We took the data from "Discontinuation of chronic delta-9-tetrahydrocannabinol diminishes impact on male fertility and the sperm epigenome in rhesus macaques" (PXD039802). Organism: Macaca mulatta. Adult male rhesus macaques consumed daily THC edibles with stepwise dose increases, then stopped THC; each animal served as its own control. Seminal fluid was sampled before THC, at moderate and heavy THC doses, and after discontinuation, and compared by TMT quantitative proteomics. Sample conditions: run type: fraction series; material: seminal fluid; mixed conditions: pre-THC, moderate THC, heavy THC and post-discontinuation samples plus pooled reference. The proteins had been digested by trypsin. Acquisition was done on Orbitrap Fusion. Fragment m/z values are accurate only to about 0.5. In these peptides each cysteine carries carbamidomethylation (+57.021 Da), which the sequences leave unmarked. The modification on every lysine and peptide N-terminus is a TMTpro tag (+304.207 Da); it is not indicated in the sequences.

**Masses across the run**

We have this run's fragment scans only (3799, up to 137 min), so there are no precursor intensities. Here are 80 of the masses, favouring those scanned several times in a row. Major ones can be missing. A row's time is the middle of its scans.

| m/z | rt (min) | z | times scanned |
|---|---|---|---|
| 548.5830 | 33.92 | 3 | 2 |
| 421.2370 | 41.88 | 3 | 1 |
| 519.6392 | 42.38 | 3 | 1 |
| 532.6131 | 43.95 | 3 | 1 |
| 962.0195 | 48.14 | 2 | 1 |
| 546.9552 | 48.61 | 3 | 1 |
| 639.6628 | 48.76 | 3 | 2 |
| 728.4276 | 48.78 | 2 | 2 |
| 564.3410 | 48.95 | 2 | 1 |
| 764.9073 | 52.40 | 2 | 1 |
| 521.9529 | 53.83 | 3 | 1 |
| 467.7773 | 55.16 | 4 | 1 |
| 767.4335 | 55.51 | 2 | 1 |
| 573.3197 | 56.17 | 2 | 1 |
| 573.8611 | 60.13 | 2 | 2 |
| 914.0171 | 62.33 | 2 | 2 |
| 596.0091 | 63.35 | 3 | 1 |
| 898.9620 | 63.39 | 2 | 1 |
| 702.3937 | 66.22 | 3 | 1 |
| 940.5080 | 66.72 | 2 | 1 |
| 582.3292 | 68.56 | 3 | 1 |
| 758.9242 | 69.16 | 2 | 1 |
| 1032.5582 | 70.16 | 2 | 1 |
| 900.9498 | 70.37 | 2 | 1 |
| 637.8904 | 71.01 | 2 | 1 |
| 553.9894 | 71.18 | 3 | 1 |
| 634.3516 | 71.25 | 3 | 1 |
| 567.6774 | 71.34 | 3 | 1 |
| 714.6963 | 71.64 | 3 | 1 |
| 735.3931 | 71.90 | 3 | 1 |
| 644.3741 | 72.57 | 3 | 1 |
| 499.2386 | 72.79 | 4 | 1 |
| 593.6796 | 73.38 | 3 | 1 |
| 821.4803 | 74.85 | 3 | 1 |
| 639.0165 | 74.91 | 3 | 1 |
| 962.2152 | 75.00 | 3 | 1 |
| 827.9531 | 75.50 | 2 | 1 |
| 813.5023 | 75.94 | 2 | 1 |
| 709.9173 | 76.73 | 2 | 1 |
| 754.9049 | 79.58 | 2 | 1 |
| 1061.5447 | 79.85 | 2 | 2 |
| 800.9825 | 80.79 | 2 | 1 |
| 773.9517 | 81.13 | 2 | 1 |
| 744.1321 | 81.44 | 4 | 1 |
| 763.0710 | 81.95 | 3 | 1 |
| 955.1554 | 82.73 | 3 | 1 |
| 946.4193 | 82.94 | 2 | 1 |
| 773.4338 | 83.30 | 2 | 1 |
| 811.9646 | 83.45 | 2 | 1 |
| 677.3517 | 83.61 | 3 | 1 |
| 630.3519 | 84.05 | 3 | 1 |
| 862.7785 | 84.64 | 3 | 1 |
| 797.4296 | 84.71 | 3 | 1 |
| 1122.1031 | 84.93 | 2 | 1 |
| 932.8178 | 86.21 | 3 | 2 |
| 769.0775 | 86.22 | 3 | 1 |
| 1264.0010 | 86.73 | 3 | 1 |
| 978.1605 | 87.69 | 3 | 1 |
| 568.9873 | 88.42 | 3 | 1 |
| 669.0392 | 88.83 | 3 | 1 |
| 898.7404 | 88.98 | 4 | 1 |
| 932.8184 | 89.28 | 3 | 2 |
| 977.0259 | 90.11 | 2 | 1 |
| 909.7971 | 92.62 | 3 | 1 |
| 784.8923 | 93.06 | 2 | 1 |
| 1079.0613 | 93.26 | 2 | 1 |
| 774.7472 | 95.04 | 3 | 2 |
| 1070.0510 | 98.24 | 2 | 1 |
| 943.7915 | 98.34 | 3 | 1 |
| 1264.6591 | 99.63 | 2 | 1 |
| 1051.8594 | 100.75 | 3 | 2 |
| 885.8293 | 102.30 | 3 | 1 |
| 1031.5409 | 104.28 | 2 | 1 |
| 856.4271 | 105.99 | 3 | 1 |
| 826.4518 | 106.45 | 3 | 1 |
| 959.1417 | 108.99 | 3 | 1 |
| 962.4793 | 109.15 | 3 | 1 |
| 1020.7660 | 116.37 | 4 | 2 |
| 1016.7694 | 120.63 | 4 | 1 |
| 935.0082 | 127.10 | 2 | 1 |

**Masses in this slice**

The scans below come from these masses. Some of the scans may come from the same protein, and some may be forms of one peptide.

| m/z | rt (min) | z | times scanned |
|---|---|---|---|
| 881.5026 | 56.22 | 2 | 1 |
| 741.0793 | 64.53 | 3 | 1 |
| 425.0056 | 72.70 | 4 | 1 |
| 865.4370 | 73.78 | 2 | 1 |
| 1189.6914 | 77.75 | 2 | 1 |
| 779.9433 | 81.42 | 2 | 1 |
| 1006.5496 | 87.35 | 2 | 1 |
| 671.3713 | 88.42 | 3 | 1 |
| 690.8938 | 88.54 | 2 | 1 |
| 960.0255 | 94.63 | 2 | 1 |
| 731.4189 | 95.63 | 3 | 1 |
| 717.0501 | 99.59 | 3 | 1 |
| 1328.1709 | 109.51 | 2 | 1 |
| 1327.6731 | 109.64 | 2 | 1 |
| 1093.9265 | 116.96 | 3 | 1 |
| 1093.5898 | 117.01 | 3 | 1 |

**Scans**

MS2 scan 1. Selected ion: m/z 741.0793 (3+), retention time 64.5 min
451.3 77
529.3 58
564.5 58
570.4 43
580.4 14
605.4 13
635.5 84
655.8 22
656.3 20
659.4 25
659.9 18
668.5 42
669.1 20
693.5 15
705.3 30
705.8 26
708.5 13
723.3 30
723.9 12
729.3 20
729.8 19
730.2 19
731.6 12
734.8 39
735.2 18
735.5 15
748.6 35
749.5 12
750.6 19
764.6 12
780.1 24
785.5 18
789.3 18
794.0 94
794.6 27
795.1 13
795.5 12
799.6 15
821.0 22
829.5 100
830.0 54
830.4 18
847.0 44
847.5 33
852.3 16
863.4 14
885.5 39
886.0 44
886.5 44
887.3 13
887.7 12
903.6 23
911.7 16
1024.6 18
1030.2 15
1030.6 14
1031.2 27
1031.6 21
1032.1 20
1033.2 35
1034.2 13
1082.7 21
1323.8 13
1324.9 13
Peptide candidates:
1) SHPGVQNDGNYLALK | confident, 99%
Peaks accounted for:
451.3,y1
529.3,b2
564.5,y2
570.4,b8²⁺
635.5,y3
655.8,b10²⁺
735.2,p-H2O³⁺
748.6,y4
749.5,y4+i
794.0,b12²⁺
829.5,b13²⁺
847.0,y13²⁺
886.0,b14²⁺
911.7,y5
1024.6,b7
1082.7,y7

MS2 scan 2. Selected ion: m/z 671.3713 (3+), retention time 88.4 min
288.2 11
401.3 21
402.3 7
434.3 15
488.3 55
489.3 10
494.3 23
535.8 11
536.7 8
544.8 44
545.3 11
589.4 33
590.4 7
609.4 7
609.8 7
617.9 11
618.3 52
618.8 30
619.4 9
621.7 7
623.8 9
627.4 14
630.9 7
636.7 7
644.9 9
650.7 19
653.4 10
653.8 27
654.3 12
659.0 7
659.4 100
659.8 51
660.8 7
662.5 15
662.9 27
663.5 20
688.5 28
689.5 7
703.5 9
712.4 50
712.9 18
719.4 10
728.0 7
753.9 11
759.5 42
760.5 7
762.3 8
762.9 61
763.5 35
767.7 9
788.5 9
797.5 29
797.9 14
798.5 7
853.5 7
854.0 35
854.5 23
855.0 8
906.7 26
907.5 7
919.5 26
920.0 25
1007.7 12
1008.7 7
Peptide candidates:
1) EPSQGTTTFAVTSILR | confident, 99%
Peaks accounted for:
288.2,y2
401.3,y3
402.3,y3+i
434.3,b1
488.3,y4
489.3,y4+i
544.8,b8-H2O²⁺
589.4,y5
618.3,b3
627.4,b9²⁺
653.8,b10-H2O²⁺
662.9,b10²⁺
688.5,y6
689.5,y6+i
703.5,b11-H2O²⁺
712.4,b11²⁺
753.9,b12-H2O²⁺
759.5,y7
760.5,y7+i
762.9,b12²⁺
797.5,b13-H2O²⁺
854.0,b14-H2O²⁺
906.7,y8
907.5,y8+i
919.5,b15²⁺
1007.7,y9
1008.7,y9+i

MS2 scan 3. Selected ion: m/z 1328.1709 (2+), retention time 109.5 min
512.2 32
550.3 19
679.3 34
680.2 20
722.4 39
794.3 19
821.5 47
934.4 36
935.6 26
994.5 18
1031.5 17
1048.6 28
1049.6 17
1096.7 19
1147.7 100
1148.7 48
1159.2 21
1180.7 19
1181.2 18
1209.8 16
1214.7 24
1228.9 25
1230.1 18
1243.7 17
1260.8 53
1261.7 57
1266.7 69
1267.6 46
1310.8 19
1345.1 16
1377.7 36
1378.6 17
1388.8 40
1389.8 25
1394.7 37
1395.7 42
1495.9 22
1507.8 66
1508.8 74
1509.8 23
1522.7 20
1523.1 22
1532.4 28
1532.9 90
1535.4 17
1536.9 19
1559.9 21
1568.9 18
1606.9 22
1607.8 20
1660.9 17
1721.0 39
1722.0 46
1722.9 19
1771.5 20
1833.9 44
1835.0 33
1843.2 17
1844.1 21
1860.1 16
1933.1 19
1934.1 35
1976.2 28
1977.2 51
Peptide candidates:
1) SSNEVLNVIQGNTTVDELMMR selected as M+1 | confident, 98%
Peaks accounted for:
550.3,y4
679.3,y5
722.4,b4
794.3,y6
821.5,b5
934.4,b6
935.6,b6+i
994.5,y8
1031.5,b7-NH3 or y18²⁺
1048.6,b7
1049.6,b7+i
1147.7,b8
1148.7,b8+i
1209.8,y10
1243.7,b9-NH3
1260.8,b9
1266.7,y11
1267.6,y11+i
1377.7,y12-NH3
1378.6,y12-NH3+i
1388.8,b10
1389.8,b10+i
1394.7,y12
1507.8,y13
1508.8,y13+i
1559.9,b12
1606.9,y14
1607.8,y14+i
1660.9,b13
1721.0,y15
1722.0,y15+i
1833.9,y16
1835.0,y16+i
1844.1,b15-NH3
1933.1,y17
1976.2,b16

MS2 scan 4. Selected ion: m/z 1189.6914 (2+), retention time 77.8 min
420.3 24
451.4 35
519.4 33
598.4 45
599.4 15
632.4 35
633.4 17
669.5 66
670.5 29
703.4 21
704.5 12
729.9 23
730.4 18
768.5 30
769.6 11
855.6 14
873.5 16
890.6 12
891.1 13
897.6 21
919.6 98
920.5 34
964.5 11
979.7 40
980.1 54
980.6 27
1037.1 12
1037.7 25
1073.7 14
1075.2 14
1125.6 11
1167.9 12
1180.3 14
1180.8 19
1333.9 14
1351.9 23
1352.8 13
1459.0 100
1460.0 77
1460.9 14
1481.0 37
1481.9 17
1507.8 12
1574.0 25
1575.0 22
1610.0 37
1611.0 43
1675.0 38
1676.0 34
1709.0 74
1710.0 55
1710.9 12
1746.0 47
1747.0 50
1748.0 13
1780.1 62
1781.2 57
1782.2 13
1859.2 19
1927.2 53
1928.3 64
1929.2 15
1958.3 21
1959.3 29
Peptide candidates:
1) DVIATDKEEVAFK selected as M+1 | confident, 99%
Peaks accounted for:
420.3,b1
451.4,y1
519.4,b2
598.4,y2
599.4,y2+i
632.4,b3
633.4,b3+i
669.5,y3
670.5,y3+i
703.4,b4
704.5,b4+i
729.9,y7²⁺
768.5,y4
769.6,y4+i
873.5,y10²⁺
890.6,b11²⁺
897.6,y5
919.6,b6
920.5,b6+i
979.7,y12²⁺
1180.3,p-H2O²⁺
1333.9,b7-H2O
1351.9,b7
1352.8,b7+i
1459.0,y7
1460.0,y7+i
1481.0,b8
1481.9,b8+i
1574.0,y8
1575.0,y8+i
1610.0,b9
1611.0,b9+i
1675.0,y9
1676.0,y9+i
1709.0,b10
1710.0,b10+i
1746.0,y10
1747.0,y10+i
1780.1,b11
1781.2,b11+i
1859.2,y11
1927.2,b12
1928.3,b12+i
1958.3,y12
1959.3,y12+i

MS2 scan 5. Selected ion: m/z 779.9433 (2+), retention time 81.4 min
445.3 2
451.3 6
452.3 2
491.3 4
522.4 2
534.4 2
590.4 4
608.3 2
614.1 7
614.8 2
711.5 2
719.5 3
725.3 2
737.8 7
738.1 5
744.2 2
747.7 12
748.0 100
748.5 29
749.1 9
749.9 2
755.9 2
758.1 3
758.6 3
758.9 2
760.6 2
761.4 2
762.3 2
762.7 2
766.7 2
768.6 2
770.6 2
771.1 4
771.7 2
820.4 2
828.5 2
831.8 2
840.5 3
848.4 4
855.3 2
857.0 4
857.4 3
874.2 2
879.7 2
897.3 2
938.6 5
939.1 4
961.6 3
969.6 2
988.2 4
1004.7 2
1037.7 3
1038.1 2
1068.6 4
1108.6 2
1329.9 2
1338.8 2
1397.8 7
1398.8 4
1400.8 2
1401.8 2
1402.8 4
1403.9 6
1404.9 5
Peptide candidates:
1) WVEELM[+15.9949]K | probable, 90%
Peaks accounted for:
451.3,y1
452.3,y1+i
491.3,b1
590.4,b2
711.5,y3
719.5,b3
771.1,p-H2O²⁺
840.5,y4
848.4,b4
961.6,b5
969.6,y5
1068.6,y6
1108.6,b6

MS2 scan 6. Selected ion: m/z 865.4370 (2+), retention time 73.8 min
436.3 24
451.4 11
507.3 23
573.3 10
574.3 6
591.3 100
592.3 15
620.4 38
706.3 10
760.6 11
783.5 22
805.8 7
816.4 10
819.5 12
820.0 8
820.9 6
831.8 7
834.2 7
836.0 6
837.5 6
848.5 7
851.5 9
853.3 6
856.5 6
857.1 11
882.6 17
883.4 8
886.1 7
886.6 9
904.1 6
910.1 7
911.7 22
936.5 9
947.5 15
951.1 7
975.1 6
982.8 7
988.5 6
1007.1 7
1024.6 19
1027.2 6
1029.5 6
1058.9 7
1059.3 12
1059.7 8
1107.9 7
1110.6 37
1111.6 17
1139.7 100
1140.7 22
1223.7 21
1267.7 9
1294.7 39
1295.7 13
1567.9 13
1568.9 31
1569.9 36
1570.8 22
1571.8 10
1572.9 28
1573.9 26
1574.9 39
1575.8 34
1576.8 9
Peptide candidates:
1) MALYQLDQQCR | confident, 99%
Peaks accounted for:
436.3,b1
507.3,b2
573.3,y4-H2O
591.3,y4
592.3,y4+i
620.4,b3
706.3,y5
783.5,b4
819.5,y6
856.5,p-H2O²⁺
911.7,b5
947.5,y7
1024.6,b6
1110.6,y8
1111.6,y8+i
1139.7,b7
1140.7,b7+i
1223.7,y9
1267.7,b8
1294.7,y10
1295.7,y10+i

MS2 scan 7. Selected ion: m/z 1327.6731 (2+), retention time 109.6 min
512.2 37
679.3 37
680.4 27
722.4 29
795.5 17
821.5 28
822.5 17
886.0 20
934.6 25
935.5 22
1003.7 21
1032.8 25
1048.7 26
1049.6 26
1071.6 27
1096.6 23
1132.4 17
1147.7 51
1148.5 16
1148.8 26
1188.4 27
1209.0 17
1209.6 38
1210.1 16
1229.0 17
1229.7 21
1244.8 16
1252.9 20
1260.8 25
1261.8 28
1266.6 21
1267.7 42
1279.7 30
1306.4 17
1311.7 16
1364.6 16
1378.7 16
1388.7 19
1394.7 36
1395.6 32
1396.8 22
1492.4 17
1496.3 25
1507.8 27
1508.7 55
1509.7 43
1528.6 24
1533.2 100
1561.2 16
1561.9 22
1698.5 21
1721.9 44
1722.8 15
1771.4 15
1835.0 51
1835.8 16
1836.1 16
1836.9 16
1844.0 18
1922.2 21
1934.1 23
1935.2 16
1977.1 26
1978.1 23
Peptide candidates:
1) SSNEVLNVIQGNTTVDELMMR | confident, 99%
Peaks accounted for:
679.3,y5
722.4,b4
821.5,b5
822.5,b5+i
934.6,b6
1048.7,b7
1132.4,y20²⁺
1147.7,b8
1209.6,y10
1260.8,b9
1266.6,y11
1388.7,b10
1394.7,y12
1395.6,y12+i
1507.8,y13
1844.0,b15-NH3

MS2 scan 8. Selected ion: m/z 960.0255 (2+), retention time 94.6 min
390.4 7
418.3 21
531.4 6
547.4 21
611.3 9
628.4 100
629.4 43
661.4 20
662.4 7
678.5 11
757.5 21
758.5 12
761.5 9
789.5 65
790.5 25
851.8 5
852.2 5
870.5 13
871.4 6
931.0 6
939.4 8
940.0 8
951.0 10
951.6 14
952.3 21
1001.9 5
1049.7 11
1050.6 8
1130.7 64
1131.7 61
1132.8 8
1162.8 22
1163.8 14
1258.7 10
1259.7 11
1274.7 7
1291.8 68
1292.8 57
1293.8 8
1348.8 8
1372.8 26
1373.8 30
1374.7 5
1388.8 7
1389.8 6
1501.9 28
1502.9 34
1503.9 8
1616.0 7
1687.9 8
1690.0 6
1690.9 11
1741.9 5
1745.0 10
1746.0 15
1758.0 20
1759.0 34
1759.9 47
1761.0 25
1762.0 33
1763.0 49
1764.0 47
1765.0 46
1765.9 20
Peptide candidates:
1) LENQPYIEGPWLR | probable, 90%
Peaks accounted for:
390.4,a1
418.3,b1
547.4,b2
611.3,y5-NH3
628.4,y5
629.4,y5+i
661.4,b3
662.4,b3+i
757.5,y6
758.5,y6+i
761.5,a4
789.5,b4
790.5,b4+i
870.5,y7
871.4,y7+i
951.0,p-H2O²⁺
1049.7,b6
1050.6,b6+i
1130.7,y9
1162.8,b7
1163.8,b7+i
1258.7,y10
1274.7,b8-NH3
1291.8,b8
1292.8,b8+i
1348.8,b9
1372.8,y11
1501.9,y12
1745.0,b12

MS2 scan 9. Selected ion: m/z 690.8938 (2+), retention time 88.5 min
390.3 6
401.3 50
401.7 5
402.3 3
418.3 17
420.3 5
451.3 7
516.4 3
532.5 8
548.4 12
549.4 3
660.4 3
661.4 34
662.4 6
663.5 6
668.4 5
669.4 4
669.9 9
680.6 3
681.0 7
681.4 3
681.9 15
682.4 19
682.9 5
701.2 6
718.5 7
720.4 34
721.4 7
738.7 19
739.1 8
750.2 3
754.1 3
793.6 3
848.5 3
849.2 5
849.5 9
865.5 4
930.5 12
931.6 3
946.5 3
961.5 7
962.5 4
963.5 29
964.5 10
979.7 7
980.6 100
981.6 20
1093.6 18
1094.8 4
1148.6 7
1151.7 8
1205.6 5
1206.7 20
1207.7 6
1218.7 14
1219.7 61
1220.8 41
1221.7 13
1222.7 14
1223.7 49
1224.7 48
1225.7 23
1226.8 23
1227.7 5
Peptide candidates:
1) INEGFDLLR | confident, 99%
Peaks accounted for:
390.3,a1
401.3,y3
418.3,b1
516.4,y4
532.5,b2
661.4,b3
662.4,b3+i
681.9,p-H2O²⁺
718.5,b4
720.4,y6
721.4,y6+i
848.5,b5-NH3
849.5,y7
865.5,b5
946.5,y8-NH3
963.5,y8
964.5,y8+i
980.6,b6
981.6,b6+i
1093.6,b7
1094.8,b7+i
1206.7,b8
1207.7,b8+i

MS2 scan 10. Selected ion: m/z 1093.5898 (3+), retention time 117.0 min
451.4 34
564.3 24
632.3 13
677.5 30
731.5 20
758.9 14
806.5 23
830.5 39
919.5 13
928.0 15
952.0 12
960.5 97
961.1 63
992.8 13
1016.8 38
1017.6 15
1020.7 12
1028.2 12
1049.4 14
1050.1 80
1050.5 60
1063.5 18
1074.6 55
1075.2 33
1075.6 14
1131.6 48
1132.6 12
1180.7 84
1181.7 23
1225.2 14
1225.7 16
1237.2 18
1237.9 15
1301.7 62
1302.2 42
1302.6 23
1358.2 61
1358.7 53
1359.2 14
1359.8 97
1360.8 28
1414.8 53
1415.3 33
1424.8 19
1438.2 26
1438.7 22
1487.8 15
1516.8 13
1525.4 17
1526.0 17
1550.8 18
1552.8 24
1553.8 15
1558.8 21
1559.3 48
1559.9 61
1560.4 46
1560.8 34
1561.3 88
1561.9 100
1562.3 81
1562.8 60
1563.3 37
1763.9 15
Peptide candidates:
1) VNNVVWDLDRPLEEDCTLELLK | confident, 99%
Peaks accounted for:
451.4,y1
564.3,y2
632.3,b3
677.5,y3
731.5,b4
806.5,y4
830.5,b5
928.0,b13²⁺
960.5,y13²⁺
992.8,b14²⁺
1020.7,y6
1050.1,b15²⁺
1074.6,y15²⁺
1131.6,b7
1132.6,b7+i
1180.7,y7
1181.7,y7+i
1225.2,y17²⁺
1237.2,b18²⁺
1301.7,b19²⁺
1358.2,b20²⁺
1359.8,b9
1360.8,b9+i
1414.8,b21²⁺
1424.8,y9
1438.2,y21²⁺
1553.8,y10
1763.9,y12

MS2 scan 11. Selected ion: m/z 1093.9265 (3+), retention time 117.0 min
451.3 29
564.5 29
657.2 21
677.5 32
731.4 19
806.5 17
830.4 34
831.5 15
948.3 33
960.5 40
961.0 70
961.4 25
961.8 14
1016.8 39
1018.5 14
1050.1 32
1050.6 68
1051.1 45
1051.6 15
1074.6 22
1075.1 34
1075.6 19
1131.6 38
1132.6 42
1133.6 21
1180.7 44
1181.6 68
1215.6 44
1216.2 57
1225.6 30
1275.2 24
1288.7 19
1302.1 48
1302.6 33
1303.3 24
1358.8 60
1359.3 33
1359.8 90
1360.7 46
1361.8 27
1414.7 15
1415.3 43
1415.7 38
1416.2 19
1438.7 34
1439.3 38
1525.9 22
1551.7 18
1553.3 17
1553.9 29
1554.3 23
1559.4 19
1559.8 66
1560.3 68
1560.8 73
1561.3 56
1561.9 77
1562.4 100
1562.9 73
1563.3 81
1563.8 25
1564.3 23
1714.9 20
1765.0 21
Peptide candidates: unassigned

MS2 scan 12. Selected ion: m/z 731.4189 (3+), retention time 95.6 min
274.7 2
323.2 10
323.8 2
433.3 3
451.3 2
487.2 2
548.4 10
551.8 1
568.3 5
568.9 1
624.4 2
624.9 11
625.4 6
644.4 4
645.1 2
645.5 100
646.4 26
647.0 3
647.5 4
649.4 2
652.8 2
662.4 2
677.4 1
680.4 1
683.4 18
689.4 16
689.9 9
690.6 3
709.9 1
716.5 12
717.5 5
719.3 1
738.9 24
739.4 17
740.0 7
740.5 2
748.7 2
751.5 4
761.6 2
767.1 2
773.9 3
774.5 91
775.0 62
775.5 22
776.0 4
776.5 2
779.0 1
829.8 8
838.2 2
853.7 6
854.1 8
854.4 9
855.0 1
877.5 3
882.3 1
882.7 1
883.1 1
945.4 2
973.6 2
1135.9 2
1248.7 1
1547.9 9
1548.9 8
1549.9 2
Peptide candidates:
1) QPFSIEEIEVAPPK | confident, 99%
Peaks accounted for:
323.2,y3²⁺
548.4,y2
568.3,b7²⁺
624.9,b8²⁺
645.5,y3
646.4,y3+i
689.4,b9²⁺
716.5,y4
717.5,y4+i
738.9,b10²⁺
774.5,b11²⁺
877.5,b5
1248.7,b8
1547.9,b11
1548.9,b11+i

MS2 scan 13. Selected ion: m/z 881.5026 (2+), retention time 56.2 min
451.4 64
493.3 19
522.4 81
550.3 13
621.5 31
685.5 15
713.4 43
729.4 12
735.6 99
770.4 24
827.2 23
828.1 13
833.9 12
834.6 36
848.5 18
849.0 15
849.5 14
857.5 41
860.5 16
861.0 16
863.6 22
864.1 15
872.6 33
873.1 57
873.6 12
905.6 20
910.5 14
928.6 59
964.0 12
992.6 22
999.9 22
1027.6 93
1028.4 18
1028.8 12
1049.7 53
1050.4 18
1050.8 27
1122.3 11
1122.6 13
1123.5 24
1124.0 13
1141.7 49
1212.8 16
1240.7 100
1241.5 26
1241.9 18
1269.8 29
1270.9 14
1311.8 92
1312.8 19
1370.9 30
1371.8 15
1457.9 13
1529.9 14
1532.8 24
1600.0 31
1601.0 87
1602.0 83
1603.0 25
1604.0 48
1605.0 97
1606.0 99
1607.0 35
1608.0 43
Peptide candidates:
1) STGYGSAVNVAK | confident, 99%
Peaks accounted for:
451.4,y1
493.3,b2
522.4,a3 or y2
550.3,b3
621.5,y3
685.5,a4
713.4,b4
735.6,y4
770.4,b5
834.6,y5
857.5,b6
872.6,p-H2O²⁺
905.6,y6
910.5,b7-H2O
928.6,b7
992.6,y7
1027.6,b8
1049.7,y8
1141.7,b9
1212.8,y9
1240.7,b10
1241.5,b10+i
1269.8,y10
1270.9,y10+i
1311.8,b11
1312.8,b11+i
1370.9,y11
1371.8,y11+i

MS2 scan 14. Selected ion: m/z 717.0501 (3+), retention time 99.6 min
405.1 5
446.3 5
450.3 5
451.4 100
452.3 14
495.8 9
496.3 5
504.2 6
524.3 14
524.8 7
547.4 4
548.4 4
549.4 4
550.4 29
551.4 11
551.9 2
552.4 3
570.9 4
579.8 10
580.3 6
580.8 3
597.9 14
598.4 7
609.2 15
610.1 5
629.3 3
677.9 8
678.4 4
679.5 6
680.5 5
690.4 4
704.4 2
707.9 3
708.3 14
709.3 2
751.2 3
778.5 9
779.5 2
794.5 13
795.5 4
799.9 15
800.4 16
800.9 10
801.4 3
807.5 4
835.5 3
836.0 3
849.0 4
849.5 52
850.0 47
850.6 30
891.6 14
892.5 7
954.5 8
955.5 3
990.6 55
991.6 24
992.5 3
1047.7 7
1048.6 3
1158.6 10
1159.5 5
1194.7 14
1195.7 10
Peptide candidates: no peptide assigned

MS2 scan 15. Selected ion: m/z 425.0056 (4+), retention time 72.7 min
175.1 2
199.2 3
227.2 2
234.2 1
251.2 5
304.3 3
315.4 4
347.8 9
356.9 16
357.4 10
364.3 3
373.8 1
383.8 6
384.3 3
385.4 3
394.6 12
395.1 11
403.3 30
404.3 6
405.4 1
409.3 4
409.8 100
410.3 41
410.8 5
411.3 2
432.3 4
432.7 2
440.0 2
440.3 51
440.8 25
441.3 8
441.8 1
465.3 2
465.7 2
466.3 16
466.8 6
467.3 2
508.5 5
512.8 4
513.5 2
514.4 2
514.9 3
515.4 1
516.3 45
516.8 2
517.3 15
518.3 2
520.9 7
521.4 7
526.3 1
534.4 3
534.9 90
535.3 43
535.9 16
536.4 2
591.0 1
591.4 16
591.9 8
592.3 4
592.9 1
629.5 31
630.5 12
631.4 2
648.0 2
Peptide candidates:
1) RIEDIHLLVER | confident, 99%
Peaks accounted for:
304.3,y2
315.4,y5²⁺
356.9,b6³⁺
383.8,y6²⁺
394.6,b7³⁺
403.3,y3
404.3,y3+i
409.8,b4²⁺
440.3,y7²⁺
466.3,b5²⁺
516.3,y4
534.9,b6²⁺
591.4,b7²⁺
629.5,y5
630.5,y5+i

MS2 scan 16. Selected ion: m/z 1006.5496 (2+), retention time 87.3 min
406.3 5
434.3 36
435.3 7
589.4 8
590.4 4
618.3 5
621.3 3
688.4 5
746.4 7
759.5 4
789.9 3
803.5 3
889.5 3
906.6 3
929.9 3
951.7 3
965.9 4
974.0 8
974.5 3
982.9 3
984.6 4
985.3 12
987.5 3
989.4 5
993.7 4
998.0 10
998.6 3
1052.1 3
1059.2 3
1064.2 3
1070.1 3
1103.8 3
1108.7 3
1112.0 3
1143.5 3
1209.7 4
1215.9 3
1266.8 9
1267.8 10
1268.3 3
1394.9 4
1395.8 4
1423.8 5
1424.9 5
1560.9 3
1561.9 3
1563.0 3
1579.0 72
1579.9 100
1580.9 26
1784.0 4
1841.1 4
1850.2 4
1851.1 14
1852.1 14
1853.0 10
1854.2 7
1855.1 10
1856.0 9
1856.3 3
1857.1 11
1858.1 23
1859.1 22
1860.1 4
The same neutral mass as scan 2, at another charge. Shared peaks include that scan's b1, b3, y5, y6, y7 and y8.
Peptide candidates:
1) EPSQGTTTFAVTSILR | confident, 99%
Peaks accounted for:
406.3,a1
434.3,b1
435.3,b1+i
589.4,y5
618.3,b3
688.4,y6
746.4,b4
759.5,y7
789.9,y15²⁺
803.5,b5
889.5,y8-NH3
906.6,y8
987.5,b7-H2O
1108.7,y10
1209.7,y11
1266.8,y12
1394.9,y13
1395.8,a11
1423.8,b11
1424.9,b11+i
1560.9,y15-H2O
1579.0,y15

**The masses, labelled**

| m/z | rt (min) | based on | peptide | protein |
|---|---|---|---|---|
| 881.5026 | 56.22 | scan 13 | STGYGSAVNVAK | Alcohol dehydrogenase 1B (class I), beta polypeptide (F6Y3V7) |
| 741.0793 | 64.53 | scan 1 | SHPGVQNDGNYLALK | ADAMTS8 |
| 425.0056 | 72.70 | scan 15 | RIEDIHLLVER | ENPP2 |
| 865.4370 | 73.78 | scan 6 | MALYQLDQQCR | ADAMTS8 |
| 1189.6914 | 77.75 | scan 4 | DVIATDKEEVAFK selected as M+1 | MDH1 |
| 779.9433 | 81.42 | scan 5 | WVEELM[+15.9949]K | ENPP2 |
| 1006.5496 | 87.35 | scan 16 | EPSQGTTTFAVTSILR | Ig-like domain-containing protein (H9H2V9) |
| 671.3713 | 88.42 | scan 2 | EPSQGTTTFAVTSILR | Ig-like domain-containing protein (H9H2V9) |
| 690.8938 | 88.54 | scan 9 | INEGFDLLR | Alcohol dehydrogenase 1B (class I), beta polypeptide (F6Y3V7) |
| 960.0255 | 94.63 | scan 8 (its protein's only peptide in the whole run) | LENQPYIEGPWLR | PRSS50 (rests on one peptide) |
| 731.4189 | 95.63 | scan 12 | QPFSIEEIEVAPPK | a variant or close relative of Alcohol dehydrogenase 1B (class I), beta polypeptide (F6Y3V7) |
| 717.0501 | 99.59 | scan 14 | unknown | - |
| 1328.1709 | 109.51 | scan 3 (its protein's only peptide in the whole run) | SSNEVLNVIQGNTTVDELMMR selected as M+1 | FAF1 (rests on one peptide) |
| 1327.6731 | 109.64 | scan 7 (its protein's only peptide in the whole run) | SSNEVLNVIQGNTTVDELMMR | FAF1 (rests on one peptide) |
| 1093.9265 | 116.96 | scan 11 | unknown | - |
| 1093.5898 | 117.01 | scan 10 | VNNVVWDLDRPLEEDCTLELLK | TARS1 |

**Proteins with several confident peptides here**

- Scans 1 and 6: 2 peptides of ADAM metallopeptidase with thrombospondin type 1 motif 8 (ADAMTS8, F7FFM2). These scans cover residues 442-452 and 721-735 of its 888 residues.
- Scans 5 and 15: 2 peptides of Autotaxin (ENPP2, F6YGP1). These scans cover residues 586-596 and 986-992 of its 1034 residues.
- Scans 9, 12 and 13: 3 peptides of Alcohol dehydrogenase 1B (class I), beta polypeptide (LOC711061, F6Y3V7) or of its close relatives.